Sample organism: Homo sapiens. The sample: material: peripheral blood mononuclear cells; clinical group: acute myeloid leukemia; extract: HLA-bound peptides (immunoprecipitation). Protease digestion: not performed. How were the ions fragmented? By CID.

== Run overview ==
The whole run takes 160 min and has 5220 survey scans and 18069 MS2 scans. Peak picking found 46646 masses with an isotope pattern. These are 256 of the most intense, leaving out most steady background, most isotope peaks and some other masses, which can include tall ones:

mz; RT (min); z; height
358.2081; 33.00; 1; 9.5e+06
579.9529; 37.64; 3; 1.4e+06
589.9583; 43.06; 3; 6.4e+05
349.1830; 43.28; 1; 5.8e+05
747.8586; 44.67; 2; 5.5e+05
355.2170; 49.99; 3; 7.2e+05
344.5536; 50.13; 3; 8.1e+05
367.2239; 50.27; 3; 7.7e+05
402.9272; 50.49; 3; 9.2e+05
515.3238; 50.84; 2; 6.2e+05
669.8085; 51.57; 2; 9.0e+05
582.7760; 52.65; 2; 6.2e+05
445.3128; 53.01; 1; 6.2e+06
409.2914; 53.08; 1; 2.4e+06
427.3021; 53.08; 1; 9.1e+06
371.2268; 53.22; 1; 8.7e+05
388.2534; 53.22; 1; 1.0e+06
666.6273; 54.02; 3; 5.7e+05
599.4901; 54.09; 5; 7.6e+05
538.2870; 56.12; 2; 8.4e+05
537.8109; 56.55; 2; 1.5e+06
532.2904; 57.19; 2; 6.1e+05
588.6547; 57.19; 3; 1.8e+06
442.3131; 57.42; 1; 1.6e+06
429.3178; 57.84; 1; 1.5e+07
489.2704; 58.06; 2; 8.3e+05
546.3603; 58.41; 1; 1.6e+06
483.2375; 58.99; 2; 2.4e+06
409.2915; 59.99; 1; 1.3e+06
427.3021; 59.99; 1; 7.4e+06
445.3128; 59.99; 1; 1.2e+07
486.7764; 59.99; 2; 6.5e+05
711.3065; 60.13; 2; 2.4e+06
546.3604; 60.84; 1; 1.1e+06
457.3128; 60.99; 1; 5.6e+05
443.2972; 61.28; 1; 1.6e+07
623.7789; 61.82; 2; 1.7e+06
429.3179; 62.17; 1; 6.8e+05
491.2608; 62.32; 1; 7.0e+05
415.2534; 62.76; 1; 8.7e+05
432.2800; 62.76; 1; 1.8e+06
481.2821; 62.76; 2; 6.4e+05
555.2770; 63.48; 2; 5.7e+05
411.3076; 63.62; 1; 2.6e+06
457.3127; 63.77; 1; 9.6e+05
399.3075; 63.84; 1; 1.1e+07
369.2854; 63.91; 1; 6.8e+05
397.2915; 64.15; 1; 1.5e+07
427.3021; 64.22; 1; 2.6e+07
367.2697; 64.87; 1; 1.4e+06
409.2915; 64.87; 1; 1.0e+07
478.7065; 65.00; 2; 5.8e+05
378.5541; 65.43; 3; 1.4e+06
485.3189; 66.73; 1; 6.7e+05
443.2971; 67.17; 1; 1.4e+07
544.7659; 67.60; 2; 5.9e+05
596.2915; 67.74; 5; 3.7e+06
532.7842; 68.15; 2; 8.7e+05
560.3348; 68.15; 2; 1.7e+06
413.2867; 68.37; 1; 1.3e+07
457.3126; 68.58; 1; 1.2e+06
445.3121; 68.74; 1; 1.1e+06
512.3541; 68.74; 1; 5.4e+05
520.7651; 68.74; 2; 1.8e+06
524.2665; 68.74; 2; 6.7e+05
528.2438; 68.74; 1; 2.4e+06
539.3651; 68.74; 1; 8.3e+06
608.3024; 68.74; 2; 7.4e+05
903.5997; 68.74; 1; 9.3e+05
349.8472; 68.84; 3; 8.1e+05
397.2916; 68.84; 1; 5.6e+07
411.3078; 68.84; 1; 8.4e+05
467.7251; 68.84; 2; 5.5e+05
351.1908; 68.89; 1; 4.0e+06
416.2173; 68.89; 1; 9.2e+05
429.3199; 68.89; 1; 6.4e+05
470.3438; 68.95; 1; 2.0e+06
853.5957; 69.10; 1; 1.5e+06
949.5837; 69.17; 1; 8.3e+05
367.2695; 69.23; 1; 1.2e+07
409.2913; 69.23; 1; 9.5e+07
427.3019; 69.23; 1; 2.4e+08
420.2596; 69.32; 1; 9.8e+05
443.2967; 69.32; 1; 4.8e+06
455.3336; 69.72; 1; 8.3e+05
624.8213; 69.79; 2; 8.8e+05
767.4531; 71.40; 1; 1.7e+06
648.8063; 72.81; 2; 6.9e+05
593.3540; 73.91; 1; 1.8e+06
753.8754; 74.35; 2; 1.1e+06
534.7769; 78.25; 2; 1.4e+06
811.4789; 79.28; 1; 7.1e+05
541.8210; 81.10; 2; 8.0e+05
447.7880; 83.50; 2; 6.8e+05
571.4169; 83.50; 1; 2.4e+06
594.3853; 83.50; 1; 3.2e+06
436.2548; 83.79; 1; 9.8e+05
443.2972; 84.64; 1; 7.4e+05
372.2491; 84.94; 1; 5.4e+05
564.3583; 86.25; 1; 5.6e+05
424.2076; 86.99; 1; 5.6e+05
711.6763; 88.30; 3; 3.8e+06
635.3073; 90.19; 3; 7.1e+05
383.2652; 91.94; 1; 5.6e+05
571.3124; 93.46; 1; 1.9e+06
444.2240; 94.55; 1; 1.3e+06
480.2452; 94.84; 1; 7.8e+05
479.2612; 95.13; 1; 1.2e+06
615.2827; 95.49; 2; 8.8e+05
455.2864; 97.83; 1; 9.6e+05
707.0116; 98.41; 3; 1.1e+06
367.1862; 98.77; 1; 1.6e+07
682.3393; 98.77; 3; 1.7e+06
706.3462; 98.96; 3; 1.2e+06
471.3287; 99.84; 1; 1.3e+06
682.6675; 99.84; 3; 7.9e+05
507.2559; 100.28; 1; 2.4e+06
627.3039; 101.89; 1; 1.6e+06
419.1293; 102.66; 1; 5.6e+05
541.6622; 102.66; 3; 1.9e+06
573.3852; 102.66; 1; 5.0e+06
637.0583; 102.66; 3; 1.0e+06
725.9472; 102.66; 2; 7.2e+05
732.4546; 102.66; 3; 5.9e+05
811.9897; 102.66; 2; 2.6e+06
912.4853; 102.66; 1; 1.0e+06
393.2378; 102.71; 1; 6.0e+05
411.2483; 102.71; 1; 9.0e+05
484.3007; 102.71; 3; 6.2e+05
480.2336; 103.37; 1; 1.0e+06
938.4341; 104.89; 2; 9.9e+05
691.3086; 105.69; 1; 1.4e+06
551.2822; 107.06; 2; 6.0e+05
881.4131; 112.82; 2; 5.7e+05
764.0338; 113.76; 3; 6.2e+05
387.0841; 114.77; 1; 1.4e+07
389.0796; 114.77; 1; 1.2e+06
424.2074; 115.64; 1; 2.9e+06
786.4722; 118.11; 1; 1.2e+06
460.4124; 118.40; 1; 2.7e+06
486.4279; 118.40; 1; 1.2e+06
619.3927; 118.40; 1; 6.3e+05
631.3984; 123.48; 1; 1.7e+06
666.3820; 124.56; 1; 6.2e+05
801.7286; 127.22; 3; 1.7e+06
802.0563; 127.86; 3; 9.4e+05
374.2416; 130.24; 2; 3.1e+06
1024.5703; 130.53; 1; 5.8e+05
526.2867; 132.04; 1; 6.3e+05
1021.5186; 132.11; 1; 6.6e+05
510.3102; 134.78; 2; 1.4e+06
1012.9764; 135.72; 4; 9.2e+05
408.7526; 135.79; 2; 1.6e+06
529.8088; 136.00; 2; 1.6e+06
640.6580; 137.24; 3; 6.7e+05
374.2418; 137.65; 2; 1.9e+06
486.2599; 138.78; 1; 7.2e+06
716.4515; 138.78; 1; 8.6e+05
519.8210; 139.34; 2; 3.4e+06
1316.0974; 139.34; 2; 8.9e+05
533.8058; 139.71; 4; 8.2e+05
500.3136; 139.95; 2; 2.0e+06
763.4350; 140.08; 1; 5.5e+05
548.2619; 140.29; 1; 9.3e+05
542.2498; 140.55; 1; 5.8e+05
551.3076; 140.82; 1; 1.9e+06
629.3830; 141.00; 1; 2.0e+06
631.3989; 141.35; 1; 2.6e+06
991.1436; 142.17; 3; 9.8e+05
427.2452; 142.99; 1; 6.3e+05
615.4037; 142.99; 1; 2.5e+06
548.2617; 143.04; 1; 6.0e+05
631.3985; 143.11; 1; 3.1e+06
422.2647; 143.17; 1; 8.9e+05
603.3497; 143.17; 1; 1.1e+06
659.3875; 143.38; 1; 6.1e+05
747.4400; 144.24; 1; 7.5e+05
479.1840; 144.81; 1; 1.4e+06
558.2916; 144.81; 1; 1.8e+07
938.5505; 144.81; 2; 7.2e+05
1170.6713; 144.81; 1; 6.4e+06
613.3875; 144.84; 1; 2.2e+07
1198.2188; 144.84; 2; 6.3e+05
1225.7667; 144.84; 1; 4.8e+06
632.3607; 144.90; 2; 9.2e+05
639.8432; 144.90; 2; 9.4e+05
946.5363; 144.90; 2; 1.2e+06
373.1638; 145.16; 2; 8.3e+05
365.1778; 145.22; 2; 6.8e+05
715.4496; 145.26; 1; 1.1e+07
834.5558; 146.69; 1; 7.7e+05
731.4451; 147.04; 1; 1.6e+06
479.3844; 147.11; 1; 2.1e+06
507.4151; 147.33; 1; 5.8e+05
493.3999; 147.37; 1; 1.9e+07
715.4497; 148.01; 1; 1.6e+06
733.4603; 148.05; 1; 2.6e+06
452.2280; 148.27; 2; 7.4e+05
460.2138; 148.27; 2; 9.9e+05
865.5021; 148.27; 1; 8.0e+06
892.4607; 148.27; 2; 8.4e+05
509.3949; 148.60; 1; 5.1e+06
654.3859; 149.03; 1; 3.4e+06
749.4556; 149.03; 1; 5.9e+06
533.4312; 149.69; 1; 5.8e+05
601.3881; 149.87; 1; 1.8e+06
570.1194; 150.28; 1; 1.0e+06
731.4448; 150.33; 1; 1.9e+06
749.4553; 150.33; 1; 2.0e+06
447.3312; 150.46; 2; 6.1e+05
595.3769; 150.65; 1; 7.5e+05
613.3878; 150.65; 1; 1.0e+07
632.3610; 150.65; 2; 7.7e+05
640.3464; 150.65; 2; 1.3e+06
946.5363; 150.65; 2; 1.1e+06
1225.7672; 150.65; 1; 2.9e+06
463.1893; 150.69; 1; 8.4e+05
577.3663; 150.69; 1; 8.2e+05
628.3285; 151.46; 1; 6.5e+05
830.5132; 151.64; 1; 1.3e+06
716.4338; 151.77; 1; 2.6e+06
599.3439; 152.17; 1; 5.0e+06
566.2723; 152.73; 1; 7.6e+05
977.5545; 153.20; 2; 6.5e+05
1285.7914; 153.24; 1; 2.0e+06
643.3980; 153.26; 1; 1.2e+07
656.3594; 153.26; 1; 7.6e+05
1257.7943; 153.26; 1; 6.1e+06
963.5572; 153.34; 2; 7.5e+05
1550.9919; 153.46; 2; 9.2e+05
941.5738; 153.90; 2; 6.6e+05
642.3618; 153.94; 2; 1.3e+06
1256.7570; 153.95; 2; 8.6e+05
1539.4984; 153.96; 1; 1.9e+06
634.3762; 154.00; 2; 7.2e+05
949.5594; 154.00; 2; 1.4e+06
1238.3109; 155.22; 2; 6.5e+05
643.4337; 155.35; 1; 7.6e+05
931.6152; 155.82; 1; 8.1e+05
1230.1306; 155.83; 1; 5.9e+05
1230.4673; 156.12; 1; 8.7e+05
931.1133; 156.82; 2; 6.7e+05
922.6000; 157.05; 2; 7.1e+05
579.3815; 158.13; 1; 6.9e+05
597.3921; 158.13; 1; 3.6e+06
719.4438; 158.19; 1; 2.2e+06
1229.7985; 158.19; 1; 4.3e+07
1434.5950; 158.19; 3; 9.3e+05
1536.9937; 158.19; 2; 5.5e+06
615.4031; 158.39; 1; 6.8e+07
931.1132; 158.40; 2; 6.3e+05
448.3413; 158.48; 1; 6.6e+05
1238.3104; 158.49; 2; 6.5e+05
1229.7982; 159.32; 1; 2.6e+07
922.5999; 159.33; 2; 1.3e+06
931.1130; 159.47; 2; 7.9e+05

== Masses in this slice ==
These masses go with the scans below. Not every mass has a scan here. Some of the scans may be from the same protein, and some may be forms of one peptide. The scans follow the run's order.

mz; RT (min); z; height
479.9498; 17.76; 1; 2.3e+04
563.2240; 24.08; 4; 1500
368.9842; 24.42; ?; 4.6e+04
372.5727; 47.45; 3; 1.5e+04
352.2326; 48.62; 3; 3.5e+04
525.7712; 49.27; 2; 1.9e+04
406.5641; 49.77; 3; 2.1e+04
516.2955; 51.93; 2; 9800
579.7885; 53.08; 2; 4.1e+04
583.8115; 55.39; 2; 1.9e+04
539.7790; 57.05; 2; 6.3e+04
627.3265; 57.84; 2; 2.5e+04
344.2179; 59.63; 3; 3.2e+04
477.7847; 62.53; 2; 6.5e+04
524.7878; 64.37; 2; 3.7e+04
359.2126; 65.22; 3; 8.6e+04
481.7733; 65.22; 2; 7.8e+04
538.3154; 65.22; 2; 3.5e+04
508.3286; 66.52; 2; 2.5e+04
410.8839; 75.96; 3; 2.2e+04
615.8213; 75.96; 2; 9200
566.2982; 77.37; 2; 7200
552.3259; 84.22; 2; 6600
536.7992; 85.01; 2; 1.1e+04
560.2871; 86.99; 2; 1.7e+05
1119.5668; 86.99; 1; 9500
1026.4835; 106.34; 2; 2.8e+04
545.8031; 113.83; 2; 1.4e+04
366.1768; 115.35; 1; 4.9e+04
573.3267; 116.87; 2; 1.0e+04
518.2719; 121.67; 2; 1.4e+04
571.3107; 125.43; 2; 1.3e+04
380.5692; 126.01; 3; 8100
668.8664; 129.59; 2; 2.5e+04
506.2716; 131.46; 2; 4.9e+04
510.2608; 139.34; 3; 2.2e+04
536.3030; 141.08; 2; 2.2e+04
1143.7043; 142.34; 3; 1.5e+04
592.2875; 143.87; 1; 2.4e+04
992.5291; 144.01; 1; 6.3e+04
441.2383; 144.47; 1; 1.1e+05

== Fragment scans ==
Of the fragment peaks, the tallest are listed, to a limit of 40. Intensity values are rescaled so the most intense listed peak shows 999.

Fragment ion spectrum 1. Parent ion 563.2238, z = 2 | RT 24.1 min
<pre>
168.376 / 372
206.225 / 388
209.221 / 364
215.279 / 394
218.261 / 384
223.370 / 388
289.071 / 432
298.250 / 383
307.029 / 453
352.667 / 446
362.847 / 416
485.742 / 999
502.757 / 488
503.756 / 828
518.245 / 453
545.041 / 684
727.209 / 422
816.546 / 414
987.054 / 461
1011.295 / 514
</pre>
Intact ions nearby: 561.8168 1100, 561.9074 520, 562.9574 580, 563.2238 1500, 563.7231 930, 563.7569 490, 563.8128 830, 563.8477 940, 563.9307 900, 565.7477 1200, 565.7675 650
Identified fragments: -
Hits: no confident match

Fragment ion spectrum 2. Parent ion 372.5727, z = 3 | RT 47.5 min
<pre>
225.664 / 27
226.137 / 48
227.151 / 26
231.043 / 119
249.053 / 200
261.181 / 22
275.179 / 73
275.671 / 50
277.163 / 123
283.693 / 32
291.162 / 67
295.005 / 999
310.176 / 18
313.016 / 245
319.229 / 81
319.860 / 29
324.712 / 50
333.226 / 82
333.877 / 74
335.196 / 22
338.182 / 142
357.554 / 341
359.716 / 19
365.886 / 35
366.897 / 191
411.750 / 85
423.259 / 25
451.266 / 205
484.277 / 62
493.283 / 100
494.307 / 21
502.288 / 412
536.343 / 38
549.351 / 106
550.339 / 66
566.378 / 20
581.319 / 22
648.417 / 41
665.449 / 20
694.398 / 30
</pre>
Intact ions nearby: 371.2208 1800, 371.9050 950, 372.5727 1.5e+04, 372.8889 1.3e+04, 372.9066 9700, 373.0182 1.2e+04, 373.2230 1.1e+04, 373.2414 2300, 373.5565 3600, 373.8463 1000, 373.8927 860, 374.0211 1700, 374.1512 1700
Identified fragments: y2 = 338.18 | y3 = 451.27 | y3++ = 226.14 | y4 = 550.34 | y4++ = 275.67 | y6++ = 359.72 | y8++ = 494.31 | b5 = 566.38 | b5++ = 283.69 | b6 = 665.45 | b6++ = 333.23 | b5-NH3 = 549.35 | b5-NH3++ = 275.18 | b6-NH3 = 648.42 | b6-NH3++ = 324.71 | prec-NH3+++ = 366.90
Hits:
1) KRIPAVIYR, very high

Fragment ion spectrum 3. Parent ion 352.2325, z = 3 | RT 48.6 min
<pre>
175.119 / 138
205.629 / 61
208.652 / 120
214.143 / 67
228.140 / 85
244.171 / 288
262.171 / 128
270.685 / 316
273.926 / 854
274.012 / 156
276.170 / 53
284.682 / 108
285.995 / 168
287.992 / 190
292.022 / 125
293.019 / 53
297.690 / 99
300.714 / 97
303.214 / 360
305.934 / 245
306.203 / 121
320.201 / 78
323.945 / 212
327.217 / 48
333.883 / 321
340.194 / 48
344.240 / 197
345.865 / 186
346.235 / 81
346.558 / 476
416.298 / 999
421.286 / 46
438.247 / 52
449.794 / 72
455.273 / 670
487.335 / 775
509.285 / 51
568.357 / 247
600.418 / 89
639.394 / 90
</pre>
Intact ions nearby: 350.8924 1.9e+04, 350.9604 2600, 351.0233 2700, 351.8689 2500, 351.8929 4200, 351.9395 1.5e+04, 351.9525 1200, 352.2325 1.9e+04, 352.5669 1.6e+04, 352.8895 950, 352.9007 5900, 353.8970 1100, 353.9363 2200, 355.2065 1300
Identified fragments: y1 = 175.12 | y2 = 303.21 | y3 = 416.30 | y3++ = 208.65 | y4 = 487.34 | y4++ = 244.17 | y5 = 600.42 | y5++ = 300.71 | y7++ = 421.29 | b3 = 327.22 | b4 = 455.27 | b4++ = 228.14 | b5 = 568.36 | b5++ = 284.68 | b6 = 639.39 | b6++ = 320.20 | b4-NH3 = 438.25 | b5-NH3++ = 276.17 | prec-NH3+++ = 346.56
Hits:
1) GRIQIALKR, very high

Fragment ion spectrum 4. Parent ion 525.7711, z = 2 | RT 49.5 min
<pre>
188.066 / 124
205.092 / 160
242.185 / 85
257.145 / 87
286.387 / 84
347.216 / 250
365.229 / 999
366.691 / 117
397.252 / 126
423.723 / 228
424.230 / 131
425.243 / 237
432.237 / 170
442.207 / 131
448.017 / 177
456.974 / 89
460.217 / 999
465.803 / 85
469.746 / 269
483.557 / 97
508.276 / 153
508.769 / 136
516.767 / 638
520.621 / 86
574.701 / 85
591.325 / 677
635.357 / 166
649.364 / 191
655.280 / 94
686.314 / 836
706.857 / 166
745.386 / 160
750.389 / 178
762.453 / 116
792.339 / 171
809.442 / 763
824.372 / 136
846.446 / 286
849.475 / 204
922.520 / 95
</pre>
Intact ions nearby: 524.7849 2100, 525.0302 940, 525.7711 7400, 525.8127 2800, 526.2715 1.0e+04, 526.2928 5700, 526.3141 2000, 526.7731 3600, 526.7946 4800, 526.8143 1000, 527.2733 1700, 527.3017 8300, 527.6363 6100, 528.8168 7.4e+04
Identified fragments: y4 = 460.22 | y6 = 686.31 | b3 = 365.23 | b5 = 591.33 | b8 = 846.45 | b8++ = 423.72 | y4-H2O = 442.21 | b3-H2O = 347.22 | prec-H2O++ = 516.77
Hits:
1) KVHPEPGTW, very high

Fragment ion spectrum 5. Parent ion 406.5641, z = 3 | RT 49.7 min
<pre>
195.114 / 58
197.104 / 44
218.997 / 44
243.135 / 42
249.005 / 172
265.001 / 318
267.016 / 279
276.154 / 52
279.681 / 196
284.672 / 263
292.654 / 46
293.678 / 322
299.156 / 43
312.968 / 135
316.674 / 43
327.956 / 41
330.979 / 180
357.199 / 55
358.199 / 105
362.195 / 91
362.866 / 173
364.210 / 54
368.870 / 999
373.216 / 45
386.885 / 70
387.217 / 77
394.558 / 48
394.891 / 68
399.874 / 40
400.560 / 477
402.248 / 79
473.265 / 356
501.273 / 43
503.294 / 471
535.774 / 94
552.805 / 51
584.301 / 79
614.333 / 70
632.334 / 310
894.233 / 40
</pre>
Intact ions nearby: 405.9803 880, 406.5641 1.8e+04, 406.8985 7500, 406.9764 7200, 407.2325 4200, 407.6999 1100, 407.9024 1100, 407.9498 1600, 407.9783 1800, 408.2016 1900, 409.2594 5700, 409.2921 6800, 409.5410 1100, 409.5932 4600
Identified fragments: y3 = 402.25 | y4 = 503.29 | y5 = 632.33 | y5++ = 316.67 | y6++ = 373.22 | b4 = 473.27 | b5++ = 293.68 | b6++ = 358.20 | y5-H2O = 614.33 | y6-H2O++ = 364.21 | b2-NH3 = 197.10 | b5-H2O++ = 284.67 | prec-H2O+++ = 400.56 | internal-IE = 243.14
Hits:
1) GRMKIETNRL, high

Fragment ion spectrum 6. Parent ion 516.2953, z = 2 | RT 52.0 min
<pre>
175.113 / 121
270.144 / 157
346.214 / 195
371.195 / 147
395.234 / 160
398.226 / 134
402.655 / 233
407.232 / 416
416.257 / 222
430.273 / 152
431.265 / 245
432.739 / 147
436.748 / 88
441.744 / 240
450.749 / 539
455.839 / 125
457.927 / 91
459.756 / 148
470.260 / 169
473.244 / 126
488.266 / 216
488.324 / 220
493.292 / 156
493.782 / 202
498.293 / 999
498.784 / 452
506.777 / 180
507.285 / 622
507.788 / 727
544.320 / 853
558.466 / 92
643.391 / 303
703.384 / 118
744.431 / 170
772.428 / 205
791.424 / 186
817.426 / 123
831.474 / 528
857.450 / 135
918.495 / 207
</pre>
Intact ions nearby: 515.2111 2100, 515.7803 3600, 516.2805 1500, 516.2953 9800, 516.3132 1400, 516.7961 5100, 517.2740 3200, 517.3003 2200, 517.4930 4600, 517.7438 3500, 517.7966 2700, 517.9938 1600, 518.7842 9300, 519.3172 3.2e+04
Identified fragments: y3 = 416.26 | y4 = 544.32 | y5 = 643.39 | y6 = 744.43 | y7 = 831.47 | y8 = 918.50 | y8++ = 459.76 | b5 = 488.27 | b7 = 772.43 | b8++ = 450.75 | y7-H2O++ = 407.23 | b3-H2O = 270.14 | b4-H2O = 371.20 | b5-H2O = 470.26 | b8-H2O++ = 441.74 | prec-H2O++ = 507.29 | prec-NH3++ = 507.79
Hits:
1) ISSTVQRQL, very high

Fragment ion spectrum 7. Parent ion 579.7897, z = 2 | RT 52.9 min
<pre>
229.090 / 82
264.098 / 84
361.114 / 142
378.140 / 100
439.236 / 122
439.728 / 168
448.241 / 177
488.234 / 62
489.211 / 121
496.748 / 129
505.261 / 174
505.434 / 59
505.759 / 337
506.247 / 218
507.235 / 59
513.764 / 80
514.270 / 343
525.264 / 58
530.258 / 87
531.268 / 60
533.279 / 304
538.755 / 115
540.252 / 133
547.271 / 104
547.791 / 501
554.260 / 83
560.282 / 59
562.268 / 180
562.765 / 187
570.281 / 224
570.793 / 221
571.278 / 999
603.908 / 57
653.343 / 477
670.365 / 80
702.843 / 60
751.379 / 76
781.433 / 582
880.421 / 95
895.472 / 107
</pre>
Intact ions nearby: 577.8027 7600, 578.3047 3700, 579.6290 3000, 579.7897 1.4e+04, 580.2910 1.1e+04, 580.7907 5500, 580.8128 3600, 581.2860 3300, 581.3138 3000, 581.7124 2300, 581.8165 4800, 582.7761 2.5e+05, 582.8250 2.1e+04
Identified fragments: y2 = 264.10 | y3 = 378.14 | y4 = 506.25 | b4 = 540.25 | b5 = 653.34 | b6 = 781.43 | b7 = 895.47 | b7++ = 448.24 | b8++ = 505.26 | y3-NH3 = 361.11 | y4-NH3 = 489.21 | b7-H2O++ = 439.24 | b7-NH3++ = 439.73 | b8-NH3++ = 496.75 | prec-H2O++ = 570.79 | prec-NH3++ = 571.28 | internal-NN = 229.09
Hits:
1) GRYYLKNNM, very high

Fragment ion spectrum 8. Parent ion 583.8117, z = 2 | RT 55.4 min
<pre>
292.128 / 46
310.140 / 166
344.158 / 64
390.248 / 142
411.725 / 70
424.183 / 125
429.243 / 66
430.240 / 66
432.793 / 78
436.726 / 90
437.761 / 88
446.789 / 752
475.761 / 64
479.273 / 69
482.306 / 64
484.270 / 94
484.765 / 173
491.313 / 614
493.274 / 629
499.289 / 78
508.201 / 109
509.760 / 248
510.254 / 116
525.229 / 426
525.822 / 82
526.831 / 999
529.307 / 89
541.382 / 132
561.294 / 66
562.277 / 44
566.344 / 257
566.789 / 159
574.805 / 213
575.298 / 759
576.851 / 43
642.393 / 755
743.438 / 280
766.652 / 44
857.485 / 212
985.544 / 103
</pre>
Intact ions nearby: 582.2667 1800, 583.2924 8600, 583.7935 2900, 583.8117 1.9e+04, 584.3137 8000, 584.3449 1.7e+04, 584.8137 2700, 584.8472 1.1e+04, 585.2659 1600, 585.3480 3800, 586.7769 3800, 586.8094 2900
Identified fragments: y2 = 310.14 | y3 = 424.18 | y4 = 525.23 | b4 = 430.24 | b5 = 529.31 | b6 = 642.39 | b7 = 743.44 | b8 = 857.49 | b8++ = 429.24 | b9 = 985.54 | b9++ = 493.27 | y2-H2O = 292.13 | y4-NH3 = 508.20 | b9-H2O++ = 484.27 | b9-NH3++ = 484.77 | prec-H2O++ = 574.81 | prec-NH3++ = 575.30 | internal-TNQ = 344.16
Hits:
1) TTARVITNQY, very high

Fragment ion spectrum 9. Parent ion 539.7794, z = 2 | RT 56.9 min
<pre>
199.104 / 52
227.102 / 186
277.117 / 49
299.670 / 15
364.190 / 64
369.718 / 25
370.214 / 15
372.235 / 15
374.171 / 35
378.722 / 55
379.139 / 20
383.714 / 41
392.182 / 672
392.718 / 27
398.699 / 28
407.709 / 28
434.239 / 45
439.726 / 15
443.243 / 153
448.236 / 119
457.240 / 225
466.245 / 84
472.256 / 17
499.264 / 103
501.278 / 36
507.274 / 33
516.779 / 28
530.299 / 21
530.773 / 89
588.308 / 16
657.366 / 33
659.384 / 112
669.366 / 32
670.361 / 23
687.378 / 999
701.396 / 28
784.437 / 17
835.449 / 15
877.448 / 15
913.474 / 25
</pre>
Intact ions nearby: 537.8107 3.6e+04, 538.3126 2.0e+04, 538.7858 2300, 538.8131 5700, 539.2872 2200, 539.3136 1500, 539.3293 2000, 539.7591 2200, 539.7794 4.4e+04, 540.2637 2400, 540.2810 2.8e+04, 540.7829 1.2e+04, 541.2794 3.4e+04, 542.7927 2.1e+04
Identified fragments: y3 = 392.18 | b3 = 372.24 | b4 = 501.28 | b5 = 588.31 | b6 = 687.38 | b7 = 784.44 | b7++ = 392.72 | b8 = 913.47 | b8++ = 457.24 | y2-H2O = 277.12 | y3-H2O = 374.17 | b6-H2O = 669.37 | b7-H2O++ = 383.71 | b8-H2O++ = 448.24 | a6 = 659.38 | prec-H2O++ = 530.77 | internal-PE = 227.10
Hits:
1) RSKESVPEF, very high

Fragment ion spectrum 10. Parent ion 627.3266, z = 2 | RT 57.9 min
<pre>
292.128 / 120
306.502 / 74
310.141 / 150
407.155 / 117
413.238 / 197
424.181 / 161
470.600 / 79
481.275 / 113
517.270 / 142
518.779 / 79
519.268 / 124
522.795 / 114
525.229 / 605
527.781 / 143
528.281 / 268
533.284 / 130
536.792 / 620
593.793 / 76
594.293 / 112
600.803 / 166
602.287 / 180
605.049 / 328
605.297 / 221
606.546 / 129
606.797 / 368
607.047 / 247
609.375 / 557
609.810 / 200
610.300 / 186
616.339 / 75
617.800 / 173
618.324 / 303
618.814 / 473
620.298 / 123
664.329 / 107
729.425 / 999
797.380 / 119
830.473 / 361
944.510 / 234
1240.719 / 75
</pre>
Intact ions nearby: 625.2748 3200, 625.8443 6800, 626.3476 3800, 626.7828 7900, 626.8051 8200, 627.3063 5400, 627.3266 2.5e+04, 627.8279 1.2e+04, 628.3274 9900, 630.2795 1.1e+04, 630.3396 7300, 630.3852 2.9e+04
Relative to scan 8, this peptide measures about 87.03 Da heavier. Recurring here: that scan's y2, y3 and y4. Moved by the same mass: scan 8's b4 to 517.27 (b5 here), b5 to 616.34 (b6 here), b6 to 729.43 (b7 here), b7 to 830.47 (b8 here), b8 to 944.51 (b9 here).
Identified fragments: y2 = 310.14 | y3 = 424.18 | y4 = 525.23 | y9++ = 533.28 | b5 = 517.27 | b6 = 616.34 | b7 = 729.43 | b8 = 830.47 | b9 = 944.51 | b10++ = 536.79 | y2-H2O = 292.13 | y3-NH3 = 407.16 | y5-H2O = 620.30 | b10-H2O++ = 527.78 | b10-NH3++ = 528.28 | prec-H2O++ = 618.32 | prec-NH3++ = 618.81
Hits:
1) STTARVITNQY, very high

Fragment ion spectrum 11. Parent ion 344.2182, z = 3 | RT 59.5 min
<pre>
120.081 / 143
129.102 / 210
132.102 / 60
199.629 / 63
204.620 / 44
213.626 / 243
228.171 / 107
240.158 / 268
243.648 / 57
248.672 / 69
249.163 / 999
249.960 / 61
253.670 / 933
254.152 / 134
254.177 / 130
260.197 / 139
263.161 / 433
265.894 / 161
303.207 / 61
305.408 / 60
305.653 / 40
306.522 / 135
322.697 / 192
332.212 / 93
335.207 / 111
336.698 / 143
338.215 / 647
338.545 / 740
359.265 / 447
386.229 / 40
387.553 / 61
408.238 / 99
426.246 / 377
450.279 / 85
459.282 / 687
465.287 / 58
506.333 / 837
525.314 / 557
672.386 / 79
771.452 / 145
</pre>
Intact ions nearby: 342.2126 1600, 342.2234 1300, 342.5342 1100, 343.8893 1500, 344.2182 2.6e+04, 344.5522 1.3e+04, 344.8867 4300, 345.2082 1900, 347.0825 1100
Identified fragments: y1 = 132.10 | y2 = 260.20 | y4 = 506.33 | y4++ = 253.67 | b5 = 525.31 | b5++ = 263.16 | b7 = 771.45 | b7++ = 386.23 | b8++ = 450.28 | b3-H2O = 254.15 | prec-H2O+++ = 338.22 | prec-NH3+++ = 338.55 | immonium F = 120.08
Hits:
1) ASLPRVFKL, moderate

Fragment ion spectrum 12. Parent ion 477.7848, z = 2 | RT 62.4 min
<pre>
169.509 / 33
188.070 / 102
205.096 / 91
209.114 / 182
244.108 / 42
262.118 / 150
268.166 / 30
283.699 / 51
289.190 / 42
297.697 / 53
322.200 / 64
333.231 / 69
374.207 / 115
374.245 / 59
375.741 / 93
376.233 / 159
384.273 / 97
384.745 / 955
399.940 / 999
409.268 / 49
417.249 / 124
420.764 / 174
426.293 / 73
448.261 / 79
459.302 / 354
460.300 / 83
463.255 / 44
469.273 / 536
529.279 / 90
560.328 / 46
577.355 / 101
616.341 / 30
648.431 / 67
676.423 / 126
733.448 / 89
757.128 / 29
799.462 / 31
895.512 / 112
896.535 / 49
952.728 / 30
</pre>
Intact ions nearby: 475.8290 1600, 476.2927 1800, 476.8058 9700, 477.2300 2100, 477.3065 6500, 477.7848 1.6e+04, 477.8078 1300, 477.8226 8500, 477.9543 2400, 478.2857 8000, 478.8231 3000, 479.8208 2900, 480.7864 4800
Identified fragments: y1 = 205.10 | y2 = 262.12 | y5 = 529.28 | b3 = 426.29 | b5++ = 297.70 | b7++ = 375.74 | y2-H2O = 244.11 | b3-NH3 = 409.27 | b5-NH3 = 577.36 | b6-NH3 = 676.42 | b7-NH3 = 733.45 | prec-NH3++ = 469.27 | internal-PAV = 268.17
Hits:
1) RIRPAVGW, high

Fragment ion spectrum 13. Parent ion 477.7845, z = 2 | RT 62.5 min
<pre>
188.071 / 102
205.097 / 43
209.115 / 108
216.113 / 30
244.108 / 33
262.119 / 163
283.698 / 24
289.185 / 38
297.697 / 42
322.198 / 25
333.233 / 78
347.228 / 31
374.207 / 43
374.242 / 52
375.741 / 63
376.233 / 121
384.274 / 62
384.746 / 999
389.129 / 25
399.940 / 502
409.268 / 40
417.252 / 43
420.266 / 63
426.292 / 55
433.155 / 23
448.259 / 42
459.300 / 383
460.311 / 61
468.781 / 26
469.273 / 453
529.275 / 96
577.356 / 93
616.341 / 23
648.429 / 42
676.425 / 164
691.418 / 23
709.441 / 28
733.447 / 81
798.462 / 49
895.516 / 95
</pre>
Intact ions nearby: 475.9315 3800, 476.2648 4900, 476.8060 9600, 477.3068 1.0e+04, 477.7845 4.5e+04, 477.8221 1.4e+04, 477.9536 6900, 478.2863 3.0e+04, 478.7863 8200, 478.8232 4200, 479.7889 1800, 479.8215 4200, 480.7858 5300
The same precursor as scan 12 and at about the same time. Recurring here: scan 12's b3, b5++, b7++, y1, y2 and y5.
Identified fragments: y1 = 205.10 | y2 = 262.12 | y5 = 529.28 | y7 = 798.46 | b3 = 426.29 | b5++ = 297.70 | b6++ = 347.23 | b7++ = 375.74 | y2-H2O = 244.11 | b3-NH3 = 409.27 | b5-NH3 = 577.36 | b5-NH3++ = 289.19 | b6-NH3 = 676.43 | b7-NH3 = 733.45 | prec-H2O++ = 468.78 | prec-NH3++ = 469.27
Hits:
1) RIRPAVGW, very high

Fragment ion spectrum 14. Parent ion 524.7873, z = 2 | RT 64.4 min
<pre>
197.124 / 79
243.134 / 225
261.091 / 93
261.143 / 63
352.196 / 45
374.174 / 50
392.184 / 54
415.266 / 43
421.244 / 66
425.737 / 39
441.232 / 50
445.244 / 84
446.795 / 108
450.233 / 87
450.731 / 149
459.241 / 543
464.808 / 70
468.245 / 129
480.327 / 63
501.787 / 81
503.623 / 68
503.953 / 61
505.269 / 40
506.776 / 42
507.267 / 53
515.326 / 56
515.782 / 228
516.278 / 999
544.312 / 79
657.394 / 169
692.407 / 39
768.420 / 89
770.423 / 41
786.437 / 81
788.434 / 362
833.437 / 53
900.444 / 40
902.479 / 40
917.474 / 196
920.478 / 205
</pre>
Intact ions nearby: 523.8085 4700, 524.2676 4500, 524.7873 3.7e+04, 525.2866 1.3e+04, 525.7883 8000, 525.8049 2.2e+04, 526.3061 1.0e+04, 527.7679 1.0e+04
Identified fragments: y2 = 261.14 | y3 = 392.18 | y4 = 505.27 | y7 = 833.44 | y8 = 920.48 | b4 = 415.27 | b5 = 544.31 | b6 = 657.39 | b7 = 788.43 | b8 = 917.47 | b8++ = 459.24 | y2-H2O = 243.13 | y3-H2O = 374.17 | b7-H2O = 770.42 | b8-NH3 = 900.44 | b8-H2O++ = 450.23 | b8-NH3++ = 450.73 | prec-H2O++ = 515.78 | prec-NH3++ = 516.28 | internal-ME = 261.09
Hits:
1) KSKAELMEI, very high

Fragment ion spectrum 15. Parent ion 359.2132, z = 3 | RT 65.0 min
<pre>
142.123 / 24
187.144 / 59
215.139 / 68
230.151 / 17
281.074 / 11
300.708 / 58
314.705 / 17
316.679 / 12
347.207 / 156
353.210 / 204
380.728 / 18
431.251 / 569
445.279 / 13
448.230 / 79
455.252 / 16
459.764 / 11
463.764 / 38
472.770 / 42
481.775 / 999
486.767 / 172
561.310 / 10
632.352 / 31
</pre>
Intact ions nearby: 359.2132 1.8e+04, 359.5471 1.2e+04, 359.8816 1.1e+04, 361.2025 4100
Identified fragments: y3 = 448.23 | y4 = 561.31 | y5 = 632.35 | y5++ = 316.68 | y6++ = 380.73 | y7++ = 431.25 | y8++ = 481.78 | b2 = 215.14 | b6++ = 314.71 | y8-H2O++ = 472.77 | a2 = 187.14 | prec-H2O+++ = 353.21 | internal-TK = 230.15
Hits:
1) ITTKAISRW, very high

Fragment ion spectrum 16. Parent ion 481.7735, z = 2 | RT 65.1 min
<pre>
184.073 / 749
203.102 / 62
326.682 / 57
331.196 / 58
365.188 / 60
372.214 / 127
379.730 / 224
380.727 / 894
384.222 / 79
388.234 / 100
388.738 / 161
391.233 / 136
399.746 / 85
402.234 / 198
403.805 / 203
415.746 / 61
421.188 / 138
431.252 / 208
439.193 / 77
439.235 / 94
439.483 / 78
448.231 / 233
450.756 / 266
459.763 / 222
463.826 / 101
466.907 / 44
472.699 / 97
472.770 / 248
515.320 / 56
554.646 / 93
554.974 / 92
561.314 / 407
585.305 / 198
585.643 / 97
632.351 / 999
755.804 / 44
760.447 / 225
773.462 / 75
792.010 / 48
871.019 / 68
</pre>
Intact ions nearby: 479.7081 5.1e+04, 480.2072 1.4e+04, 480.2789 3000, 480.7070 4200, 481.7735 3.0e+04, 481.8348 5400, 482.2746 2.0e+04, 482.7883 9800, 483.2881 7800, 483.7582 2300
Against scan 15, this peptide measures about 113.09 Da lighter. The peaks in common include that scan's y3, y4, y5, y6++ and y7++.
Identified fragments: y3 = 448.23 | y4 = 561.31 | y5 = 632.35 | y6 = 760.45 | y6++ = 380.73 | y7++ = 431.25 | b2 = 203.10 | b3 = 331.20 | b4 = 402.23 | b5 = 515.32 | b7++ = 379.73 | y6-NH3++ = 372.21 | b4-H2O = 384.22 | prec-H2O++ = 472.77
Hits:
1) TTKAISRW, very high

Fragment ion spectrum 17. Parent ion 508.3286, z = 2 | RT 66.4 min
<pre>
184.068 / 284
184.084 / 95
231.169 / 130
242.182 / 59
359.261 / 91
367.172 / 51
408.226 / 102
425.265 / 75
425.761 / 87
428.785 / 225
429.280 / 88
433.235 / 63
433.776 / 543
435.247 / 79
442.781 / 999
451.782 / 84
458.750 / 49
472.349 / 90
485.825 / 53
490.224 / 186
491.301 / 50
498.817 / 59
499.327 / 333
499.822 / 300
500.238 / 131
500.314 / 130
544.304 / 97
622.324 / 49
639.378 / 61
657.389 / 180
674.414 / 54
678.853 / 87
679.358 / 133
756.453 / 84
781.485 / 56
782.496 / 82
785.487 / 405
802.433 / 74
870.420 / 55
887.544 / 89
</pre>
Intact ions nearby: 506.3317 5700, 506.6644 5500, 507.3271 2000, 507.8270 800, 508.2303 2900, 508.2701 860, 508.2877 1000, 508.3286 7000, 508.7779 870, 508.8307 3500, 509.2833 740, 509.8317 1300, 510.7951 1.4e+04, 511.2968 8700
Identified fragments: y2 = 231.17 | y3 = 359.26 | y4 = 472.35 | y8 = 887.54 | b5 = 544.30 | b6 = 657.39 | b7 = 785.49 | b8++ = 442.78 | b6-H2O = 639.38 | b8-H2O++ = 433.78 | prec-H2O++ = 499.33 | prec-NH3++ = 499.82
Hits:
1) KTNTVLKVL, high
2) KKTEGLVKL, very low

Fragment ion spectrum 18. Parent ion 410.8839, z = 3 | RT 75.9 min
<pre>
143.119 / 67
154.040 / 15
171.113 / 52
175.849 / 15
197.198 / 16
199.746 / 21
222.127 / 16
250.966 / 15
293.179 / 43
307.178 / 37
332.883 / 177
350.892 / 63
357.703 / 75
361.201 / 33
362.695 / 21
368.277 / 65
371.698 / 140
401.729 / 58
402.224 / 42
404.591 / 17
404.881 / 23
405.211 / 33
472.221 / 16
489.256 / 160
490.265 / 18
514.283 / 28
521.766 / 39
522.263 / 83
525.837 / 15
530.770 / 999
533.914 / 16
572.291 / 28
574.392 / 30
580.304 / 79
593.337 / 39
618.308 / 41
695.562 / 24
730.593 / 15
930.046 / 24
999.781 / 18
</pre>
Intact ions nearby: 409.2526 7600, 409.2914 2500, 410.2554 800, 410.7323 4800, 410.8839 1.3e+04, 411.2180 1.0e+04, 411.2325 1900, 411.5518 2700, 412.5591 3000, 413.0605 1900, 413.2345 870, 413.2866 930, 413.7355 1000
Identified fragments: y2 = 361.20 | y3 = 489.26 | y4 = 618.31 | y7++ = 530.77 | y8++ = 580.30 | b2 = 171.11 | b5++ = 307.18 | b6++ = 371.70 | y7-H2O++ = 521.77 | y7-NH3++ = 522.26 | b6-H2O++ = 362.70 | a2 = 143.12 | prec-H2O+++ = 404.88 | prec-NH3+++ = 405.21
Hits:
1) AVKQWEQRW, very high

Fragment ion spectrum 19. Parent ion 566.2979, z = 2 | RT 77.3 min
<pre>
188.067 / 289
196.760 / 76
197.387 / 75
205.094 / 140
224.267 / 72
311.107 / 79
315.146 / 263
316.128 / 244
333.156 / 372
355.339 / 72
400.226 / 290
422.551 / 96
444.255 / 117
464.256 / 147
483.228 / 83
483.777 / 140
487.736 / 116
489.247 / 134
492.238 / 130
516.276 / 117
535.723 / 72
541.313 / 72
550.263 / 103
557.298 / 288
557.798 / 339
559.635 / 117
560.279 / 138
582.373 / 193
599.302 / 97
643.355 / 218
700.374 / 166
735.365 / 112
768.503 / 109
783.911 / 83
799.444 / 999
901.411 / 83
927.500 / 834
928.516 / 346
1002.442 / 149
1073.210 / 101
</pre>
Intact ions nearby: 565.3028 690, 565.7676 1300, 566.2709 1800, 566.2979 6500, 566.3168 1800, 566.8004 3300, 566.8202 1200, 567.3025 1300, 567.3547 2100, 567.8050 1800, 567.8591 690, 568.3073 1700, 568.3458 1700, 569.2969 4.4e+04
Identified fragments: y1 = 205.09 | y2 = 333.16 | y4 = 489.25 | b7 = 643.36 | b8 = 700.37 | b9 = 799.44 | b9++ = 400.23 | b10 = 927.50 | b10++ = 464.26 | y2-H2O = 315.15 | y2-NH3 = 316.13 | prec-H2O++ = 557.30 | prec-H2O++ 13C = 557.80
Hits:
1) VSRAGATGVQW, high

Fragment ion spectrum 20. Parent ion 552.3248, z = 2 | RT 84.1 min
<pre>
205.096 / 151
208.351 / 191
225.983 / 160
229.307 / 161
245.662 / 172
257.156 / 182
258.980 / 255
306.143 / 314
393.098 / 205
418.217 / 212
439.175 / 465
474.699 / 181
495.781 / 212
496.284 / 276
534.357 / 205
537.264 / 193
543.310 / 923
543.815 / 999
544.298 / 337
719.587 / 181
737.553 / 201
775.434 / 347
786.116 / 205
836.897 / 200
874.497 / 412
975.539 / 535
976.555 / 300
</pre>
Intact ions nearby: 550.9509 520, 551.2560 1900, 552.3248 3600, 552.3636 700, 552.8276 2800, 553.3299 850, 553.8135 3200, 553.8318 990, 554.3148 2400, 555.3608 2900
Identified fragments: y1 = 205.10 | y2 = 306.14 | y6 = 775.43 | y7 = 874.50 | y8 = 975.54 | prec-NH3++ = 543.82
Hits:
1) KTVVKELTW, very high

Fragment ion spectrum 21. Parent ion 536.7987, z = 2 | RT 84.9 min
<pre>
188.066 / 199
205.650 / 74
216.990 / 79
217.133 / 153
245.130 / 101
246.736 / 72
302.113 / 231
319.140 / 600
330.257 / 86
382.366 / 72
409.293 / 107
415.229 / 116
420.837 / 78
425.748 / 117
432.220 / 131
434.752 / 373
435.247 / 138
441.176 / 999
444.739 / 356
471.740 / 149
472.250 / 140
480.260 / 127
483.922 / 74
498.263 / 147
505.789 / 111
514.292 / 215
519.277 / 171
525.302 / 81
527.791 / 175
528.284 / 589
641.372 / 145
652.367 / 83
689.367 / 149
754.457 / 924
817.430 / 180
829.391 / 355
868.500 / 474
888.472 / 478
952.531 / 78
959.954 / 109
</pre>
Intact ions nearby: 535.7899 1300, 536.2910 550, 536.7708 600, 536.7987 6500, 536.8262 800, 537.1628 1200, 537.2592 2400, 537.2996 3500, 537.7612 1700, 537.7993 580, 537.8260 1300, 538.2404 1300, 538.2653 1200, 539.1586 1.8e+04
Identified fragments: y2 = 319.14 | y3 = 432.22 | y5 = 689.37 | y6 = 817.43 | y7 = 888.47 | y7++ = 444.74 | y8++ = 480.26 | b6 = 641.37 | b7 = 754.46 | b8 = 868.50 | b8++ = 434.75 | y2-NH3 = 302.11 | y8-NH3++ = 471.74 | b8-H2O++ = 425.75 | prec-H2O++ = 527.79 | prec-NH3++ = 528.28
Hits:
1) IAAQRTINW, very high

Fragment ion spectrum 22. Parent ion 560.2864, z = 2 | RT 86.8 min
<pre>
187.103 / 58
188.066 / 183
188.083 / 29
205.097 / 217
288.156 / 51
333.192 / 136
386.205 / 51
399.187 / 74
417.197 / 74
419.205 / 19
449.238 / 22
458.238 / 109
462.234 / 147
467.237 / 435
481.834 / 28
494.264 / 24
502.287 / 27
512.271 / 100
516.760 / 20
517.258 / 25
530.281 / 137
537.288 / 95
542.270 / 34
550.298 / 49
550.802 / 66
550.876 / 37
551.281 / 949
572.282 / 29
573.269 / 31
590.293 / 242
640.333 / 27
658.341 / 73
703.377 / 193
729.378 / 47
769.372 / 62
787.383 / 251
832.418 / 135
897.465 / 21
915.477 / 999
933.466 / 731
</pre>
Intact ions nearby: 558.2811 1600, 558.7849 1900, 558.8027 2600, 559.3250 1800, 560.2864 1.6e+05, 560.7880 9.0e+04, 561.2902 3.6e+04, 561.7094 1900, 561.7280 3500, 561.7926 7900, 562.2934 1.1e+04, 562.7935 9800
Identified fragments: y1 = 205.10 | y2 = 333.19 | y3 = 462.23 | y4 = 590.29 | y5 = 703.38 | y6 = 832.42 | y7 = 933.47 | y7++ = 467.24 | b3 = 288.16 | b4 = 417.20 | b5 = 530.28 | b6 = 658.34 | b7 = 787.38 | b8 = 915.48 | b8++ = 458.24 | y4-H2O = 572.28 | y4-NH3 = 573.27 | b4-H2O = 399.19 | b5-H2O = 512.27 | b6-H2O = 640.33 | b7-H2O = 769.37 | b8-H2O = 897.47 | b8-H2O++ = 449.24 | a5 = 502.29 | prec-H2O++ = 551.28 | internal-QEK = 386.21
Hits:
1) SVTEIQEKW, very high

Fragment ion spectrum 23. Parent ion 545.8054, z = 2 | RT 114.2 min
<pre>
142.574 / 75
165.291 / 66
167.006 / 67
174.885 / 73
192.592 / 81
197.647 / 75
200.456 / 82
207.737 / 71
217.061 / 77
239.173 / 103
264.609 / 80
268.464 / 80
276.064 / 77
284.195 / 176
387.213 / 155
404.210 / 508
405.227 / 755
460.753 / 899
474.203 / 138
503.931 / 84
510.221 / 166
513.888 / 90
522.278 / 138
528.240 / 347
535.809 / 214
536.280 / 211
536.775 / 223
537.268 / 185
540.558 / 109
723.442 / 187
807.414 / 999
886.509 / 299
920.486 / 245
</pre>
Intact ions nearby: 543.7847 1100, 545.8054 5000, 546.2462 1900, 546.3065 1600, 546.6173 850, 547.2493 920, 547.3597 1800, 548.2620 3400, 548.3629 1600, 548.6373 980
Identified fragments: y6 = 807.41 | y6++ = 404.21 | y7 = 920.49 | y7++ = 460.75 | b3 = 284.20 | b7 = 723.44 | b8 = 886.51
Hits:
1) AVLPSRVYW, high

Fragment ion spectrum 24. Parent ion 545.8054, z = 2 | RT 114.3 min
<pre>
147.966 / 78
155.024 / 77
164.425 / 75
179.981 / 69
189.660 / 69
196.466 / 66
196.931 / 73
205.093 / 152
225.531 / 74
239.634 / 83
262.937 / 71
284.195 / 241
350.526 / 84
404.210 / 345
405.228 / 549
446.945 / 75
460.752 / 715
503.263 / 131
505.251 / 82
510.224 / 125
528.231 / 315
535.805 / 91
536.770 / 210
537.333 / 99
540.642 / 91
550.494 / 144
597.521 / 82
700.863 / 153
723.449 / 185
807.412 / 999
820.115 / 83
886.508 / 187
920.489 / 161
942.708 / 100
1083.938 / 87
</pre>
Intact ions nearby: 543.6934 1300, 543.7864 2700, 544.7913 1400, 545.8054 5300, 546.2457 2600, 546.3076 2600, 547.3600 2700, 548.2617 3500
The same precursor as scan 23 and at about the same time. Shared peaks include scan 23's b3, b7, b8, y6, y6++, y7 and y7++.
Identified fragments: y1 = 205.09 | y6 = 807.41 | y6++ = 404.21 | y7 = 920.49 | y7++ = 460.75 | b3 = 284.20 | b7 = 723.45 | b8 = 886.51
Hits:
1) AVLPSRVYW, very high

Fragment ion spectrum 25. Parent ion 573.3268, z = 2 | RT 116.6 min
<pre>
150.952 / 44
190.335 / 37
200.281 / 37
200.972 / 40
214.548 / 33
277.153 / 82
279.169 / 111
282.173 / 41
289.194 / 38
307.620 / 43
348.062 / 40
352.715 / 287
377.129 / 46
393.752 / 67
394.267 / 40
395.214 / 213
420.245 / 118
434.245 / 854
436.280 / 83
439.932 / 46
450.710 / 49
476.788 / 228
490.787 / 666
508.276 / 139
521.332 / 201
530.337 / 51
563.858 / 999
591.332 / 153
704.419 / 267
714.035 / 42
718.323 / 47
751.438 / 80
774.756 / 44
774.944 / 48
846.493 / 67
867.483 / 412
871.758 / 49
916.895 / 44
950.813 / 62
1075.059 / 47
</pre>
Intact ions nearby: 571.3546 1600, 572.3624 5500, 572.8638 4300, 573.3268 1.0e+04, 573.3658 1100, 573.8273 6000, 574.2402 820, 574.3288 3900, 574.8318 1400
Identified fragments: y2 = 279.17 | y6 = 751.44 | b3 = 395.21 | b5 = 591.33 | b6 = 704.42 | b6++ = 352.72 | b7 = 867.48 | b7++ = 434.25 | b8++ = 490.79 | internal-LY = 277.15
Hits:
1) RTHPVLYLF, very high

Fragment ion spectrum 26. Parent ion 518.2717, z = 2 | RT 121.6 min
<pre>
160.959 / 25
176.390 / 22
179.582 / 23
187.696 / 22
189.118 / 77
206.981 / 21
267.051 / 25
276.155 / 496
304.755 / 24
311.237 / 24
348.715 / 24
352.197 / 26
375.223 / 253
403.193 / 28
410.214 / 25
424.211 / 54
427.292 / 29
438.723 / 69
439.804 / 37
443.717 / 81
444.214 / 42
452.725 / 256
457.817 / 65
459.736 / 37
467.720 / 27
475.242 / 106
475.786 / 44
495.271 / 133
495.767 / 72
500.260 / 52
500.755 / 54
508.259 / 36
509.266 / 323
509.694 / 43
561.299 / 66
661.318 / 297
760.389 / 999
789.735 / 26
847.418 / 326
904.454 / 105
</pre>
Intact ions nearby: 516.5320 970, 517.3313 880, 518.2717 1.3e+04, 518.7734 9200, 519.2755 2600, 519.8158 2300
Identified fragments: y3 = 276.16 | y4 = 375.22 | y5 = 561.30 | b4 = 475.24 | b5 = 661.32 | b6 = 760.39 | b7 = 847.42 | b7++ = 424.21 | b8++ = 452.73 | b8-H2O++ = 443.72 | b8-NH3++ = 444.21 | prec-H2O++ = 509.27
Hits:
1) GRNFWVSGL, very high

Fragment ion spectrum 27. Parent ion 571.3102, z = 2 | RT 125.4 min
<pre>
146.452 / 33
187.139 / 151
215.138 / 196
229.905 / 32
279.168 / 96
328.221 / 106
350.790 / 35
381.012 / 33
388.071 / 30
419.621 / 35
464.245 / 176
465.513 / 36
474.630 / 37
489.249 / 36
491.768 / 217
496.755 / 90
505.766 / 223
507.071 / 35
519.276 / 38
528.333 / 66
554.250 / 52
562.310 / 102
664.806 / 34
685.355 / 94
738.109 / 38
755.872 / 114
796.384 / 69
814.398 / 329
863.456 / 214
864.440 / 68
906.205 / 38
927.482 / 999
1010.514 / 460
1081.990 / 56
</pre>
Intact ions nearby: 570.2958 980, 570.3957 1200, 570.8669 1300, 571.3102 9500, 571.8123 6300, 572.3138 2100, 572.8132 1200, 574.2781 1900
Identified fragments: y2 = 279.17 | y5 = 685.36 | y6 = 814.40 | y7 = 927.48 | y7++ = 464.25 | b2 = 215.14 | b3 = 328.22 | b7 = 863.46 | b8 = 1010.51 | b8++ = 505.77 | y6-H2O = 796.38 | b8-H2O++ = 496.76 | prec-H2O++ = 562.31
Hits:
1) TLLEKDYFL, very high

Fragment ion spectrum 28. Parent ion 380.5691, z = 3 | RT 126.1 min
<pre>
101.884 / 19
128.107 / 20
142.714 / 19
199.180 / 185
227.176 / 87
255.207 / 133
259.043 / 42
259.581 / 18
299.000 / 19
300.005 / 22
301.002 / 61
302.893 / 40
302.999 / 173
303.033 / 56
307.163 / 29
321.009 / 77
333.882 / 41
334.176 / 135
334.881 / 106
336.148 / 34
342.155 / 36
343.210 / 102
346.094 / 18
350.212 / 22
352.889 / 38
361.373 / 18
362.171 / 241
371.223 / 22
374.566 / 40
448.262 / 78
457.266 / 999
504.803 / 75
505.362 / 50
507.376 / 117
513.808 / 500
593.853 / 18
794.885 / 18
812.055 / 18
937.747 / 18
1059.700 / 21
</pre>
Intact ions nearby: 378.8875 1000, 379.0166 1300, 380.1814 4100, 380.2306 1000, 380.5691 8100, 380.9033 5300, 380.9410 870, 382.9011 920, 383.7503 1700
Identified fragments: y5++ = 343.21 | y7++ = 457.27 | y8++ = 513.81 | b2 = 227.18 | b7++ = 448.26 | b8++ = 504.80 | a2 = 199.18 | prec-H2O+++ = 374.57
Hits:
1) LLIDHRFLL, high

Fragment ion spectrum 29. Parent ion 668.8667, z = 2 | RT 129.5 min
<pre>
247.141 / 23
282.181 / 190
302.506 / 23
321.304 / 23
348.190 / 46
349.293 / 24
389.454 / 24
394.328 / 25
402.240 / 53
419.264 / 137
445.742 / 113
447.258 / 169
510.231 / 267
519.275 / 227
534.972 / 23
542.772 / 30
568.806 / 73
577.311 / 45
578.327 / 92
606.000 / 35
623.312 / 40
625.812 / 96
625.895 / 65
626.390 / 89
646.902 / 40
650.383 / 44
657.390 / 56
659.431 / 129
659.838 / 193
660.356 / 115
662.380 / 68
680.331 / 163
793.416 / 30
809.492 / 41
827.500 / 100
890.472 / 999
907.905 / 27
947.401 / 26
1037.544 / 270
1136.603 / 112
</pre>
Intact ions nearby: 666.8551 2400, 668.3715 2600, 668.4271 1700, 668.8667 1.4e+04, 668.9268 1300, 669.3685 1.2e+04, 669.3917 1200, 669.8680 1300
Identified fragments: y4 = 510.23 | y5 = 623.31 | y6 = 680.33 | y7 = 793.42 | y8 = 890.47 | y8++ = 445.74 | y9 = 1037.54 | y9++ = 519.28 | y10 = 1136.60 | y10++ = 568.81 | b4 = 447.26 | b6 = 657.39 | b8 = 827.50 | b11++ = 578.33 | b3-H2O = 282.18 | b8-H2O = 809.49 | a4 = 419.26 | prec-NH3++ = 660.36 | internal-VF = 247.14 | internal-TVF = 348.19
Hits:
1) VTVFPIGIGDRY, very high

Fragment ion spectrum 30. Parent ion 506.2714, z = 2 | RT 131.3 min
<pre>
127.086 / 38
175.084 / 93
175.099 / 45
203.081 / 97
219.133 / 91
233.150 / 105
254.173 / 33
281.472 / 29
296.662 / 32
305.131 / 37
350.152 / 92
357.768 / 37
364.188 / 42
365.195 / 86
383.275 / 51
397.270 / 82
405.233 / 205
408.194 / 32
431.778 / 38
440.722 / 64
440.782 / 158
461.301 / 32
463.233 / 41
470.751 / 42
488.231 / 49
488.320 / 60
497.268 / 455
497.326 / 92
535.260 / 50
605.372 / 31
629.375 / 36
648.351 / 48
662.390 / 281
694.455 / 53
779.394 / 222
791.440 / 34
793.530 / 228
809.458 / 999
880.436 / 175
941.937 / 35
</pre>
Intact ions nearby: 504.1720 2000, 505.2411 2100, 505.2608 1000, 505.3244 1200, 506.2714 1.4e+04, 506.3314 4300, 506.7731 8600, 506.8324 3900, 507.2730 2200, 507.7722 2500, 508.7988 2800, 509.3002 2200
Identified fragments: y2 = 233.15 | y3 = 364.19 | y5 = 605.37 | y6 = 662.39 | y7 = 809.46 | y7++ = 405.23 | y8++ = 470.75 | b3 = 350.15 | b5 = 535.26 | b6 = 648.35 | b7 = 779.39 | b8 = 880.44 | b8++ = 440.72 | y7-H2O = 791.44 | prec-H2O++ = 497.27
Hits:
1) AMFGKLMTI, very high

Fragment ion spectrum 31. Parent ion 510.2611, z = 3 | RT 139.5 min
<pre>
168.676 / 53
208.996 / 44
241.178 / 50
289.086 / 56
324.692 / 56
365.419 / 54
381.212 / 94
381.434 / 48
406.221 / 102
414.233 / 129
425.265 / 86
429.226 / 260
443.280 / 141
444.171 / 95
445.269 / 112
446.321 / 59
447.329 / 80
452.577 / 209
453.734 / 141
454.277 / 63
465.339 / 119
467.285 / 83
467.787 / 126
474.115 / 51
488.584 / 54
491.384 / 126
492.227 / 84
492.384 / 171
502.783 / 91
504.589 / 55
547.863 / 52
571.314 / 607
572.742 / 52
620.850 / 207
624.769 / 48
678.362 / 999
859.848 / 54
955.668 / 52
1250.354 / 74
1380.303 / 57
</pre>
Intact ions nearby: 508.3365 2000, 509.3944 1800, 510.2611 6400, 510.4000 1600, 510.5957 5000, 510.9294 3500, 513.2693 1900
Identified fragments: y8++ = 445.27 | y9++ = 502.78 | y10++ = 571.31 | y10+++ = 381.21 | y11++ = 620.85 | y11+++ = 414.23 | y12++ = 678.36 | y12+++ = 452.58 | b2 = 289.09 | prec-NH3+++ = 504.59
Hits:
1) [Acetyl]-MDVHDLFRRLGAG, high

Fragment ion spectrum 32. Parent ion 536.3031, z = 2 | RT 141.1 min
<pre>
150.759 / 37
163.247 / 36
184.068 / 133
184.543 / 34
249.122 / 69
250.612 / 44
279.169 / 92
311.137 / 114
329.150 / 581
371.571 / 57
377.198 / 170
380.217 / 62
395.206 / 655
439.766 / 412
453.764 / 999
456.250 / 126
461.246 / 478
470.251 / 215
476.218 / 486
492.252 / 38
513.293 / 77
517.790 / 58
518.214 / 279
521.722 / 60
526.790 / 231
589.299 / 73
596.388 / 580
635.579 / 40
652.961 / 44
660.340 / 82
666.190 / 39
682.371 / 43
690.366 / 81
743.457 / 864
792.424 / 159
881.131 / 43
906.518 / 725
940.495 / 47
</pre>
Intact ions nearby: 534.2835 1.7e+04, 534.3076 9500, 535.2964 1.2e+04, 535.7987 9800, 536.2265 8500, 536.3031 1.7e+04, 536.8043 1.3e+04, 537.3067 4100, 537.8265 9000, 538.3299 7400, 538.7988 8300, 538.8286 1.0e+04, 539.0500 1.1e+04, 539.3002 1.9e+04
Identified fragments: y2 = 329.15 | y3 = 476.22 | y4 = 589.30 | y5 = 660.34 | b6 = 596.39 | b7 = 743.46 | b8 = 906.52 | b8++ = 453.76 | y2-H2O = 311.14
Hits:
1) GRVVALFYF, very high

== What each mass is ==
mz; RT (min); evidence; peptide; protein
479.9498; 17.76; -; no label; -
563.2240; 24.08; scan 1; no label; -
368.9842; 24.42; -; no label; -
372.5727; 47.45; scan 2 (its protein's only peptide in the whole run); KRIPAVIYR; MTMR3 (rests on one peptide)
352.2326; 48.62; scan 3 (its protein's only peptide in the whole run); GRIQIALKR; BLTP3A (rests on one peptide)
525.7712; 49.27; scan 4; KVHPEPGTW; SULT1A1
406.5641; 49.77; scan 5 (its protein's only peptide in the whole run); GRMKIETNRL; MAP3K5 (rests on one peptide)
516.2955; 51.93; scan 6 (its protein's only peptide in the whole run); ISSTVQRQL; RHBDF2 (rests on one peptide)
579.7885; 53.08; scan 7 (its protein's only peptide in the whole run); GRYYLKNNM; RAPGEF2 (or a close relative) (rests on one peptide)
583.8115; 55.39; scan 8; TTARVITNQY; PDLIM1
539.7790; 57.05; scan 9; RSKESVPEF; STMN1
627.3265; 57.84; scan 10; STTARVITNQY; PDLIM1
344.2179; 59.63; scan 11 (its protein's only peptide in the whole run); ASLPRVFKL (uncertain); CLCN7, if the peptide is right (rests on one peptide)
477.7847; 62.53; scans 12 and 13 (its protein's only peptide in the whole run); RIRPAVGW; LOXL3 (rests on one peptide)
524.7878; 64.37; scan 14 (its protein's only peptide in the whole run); KSKAELMEI; SSB (rests on one peptide)
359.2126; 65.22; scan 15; ITTKAISRW; CCT3
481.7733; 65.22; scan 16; TTKAISRW; CCT3
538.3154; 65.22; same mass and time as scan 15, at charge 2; ITTKAISRW; CCT3
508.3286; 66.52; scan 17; KTNTVLKVL; SORL1
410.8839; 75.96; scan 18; AVKQWEQRW; MED16
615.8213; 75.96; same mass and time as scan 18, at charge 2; AVKQWEQRW; MED16
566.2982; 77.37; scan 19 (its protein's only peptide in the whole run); VSRAGATGVQW; OBSCN (rests on one peptide)
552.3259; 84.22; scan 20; KTVVKELTW; METTL21A
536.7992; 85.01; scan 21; IAAQRTINW; UBR4
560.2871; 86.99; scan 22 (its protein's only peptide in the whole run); SVTEIQEKW; DDX21 (rests on one peptide)
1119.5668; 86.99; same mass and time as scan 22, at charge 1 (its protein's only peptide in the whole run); SVTEIQEKW; DDX21 (rests on one peptide)
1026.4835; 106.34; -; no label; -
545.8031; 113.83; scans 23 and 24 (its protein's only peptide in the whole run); AVLPSRVYW; L3MBTL2 (rests on one peptide)
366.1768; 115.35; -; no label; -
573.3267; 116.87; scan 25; RTHPVLYLF; SULT1A1 (or a close relative)
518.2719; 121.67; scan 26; GRNFWVSGL; SAFB
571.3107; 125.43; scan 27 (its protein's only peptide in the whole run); TLLEKDYFL; PPP4R1 (rests on one peptide)
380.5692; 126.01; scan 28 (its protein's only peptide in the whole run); LLIDHRFLL; PIK3CG (rests on one peptide)
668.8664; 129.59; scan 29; VTVFPIGIGDRY; VWF
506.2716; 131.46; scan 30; AMFGKLMTI; PDS5A
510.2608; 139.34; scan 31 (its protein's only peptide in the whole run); [Acetyl]-MDVHDLFRRLGAG; DDX52 (rests on one peptide)
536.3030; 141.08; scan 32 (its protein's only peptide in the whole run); GRVVALFYF; BAX (rests on one peptide)
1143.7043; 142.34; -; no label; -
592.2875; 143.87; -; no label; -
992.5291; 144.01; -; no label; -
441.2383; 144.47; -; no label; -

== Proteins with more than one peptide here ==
- Scans 4 and 25: 2 peptides of Sulfotransferase 1A1 (SULT1A1, P50225). These scans cover residues 147-155 and 184-192 of its 295 residues. 1 of the peptides could also come from a close relative.
- Scans 8 and 10: 2 peptides of PDZ and LIM domain protein 1 (PDLIM1, O00151). These scans cover residues 134-144 of its 329 residues.
- Scans 15 and 16: 2 peptides of T-complex protein 1 subunit gamma (CCT3, P49368). These scans cover residues 160-168 of its 545 residues.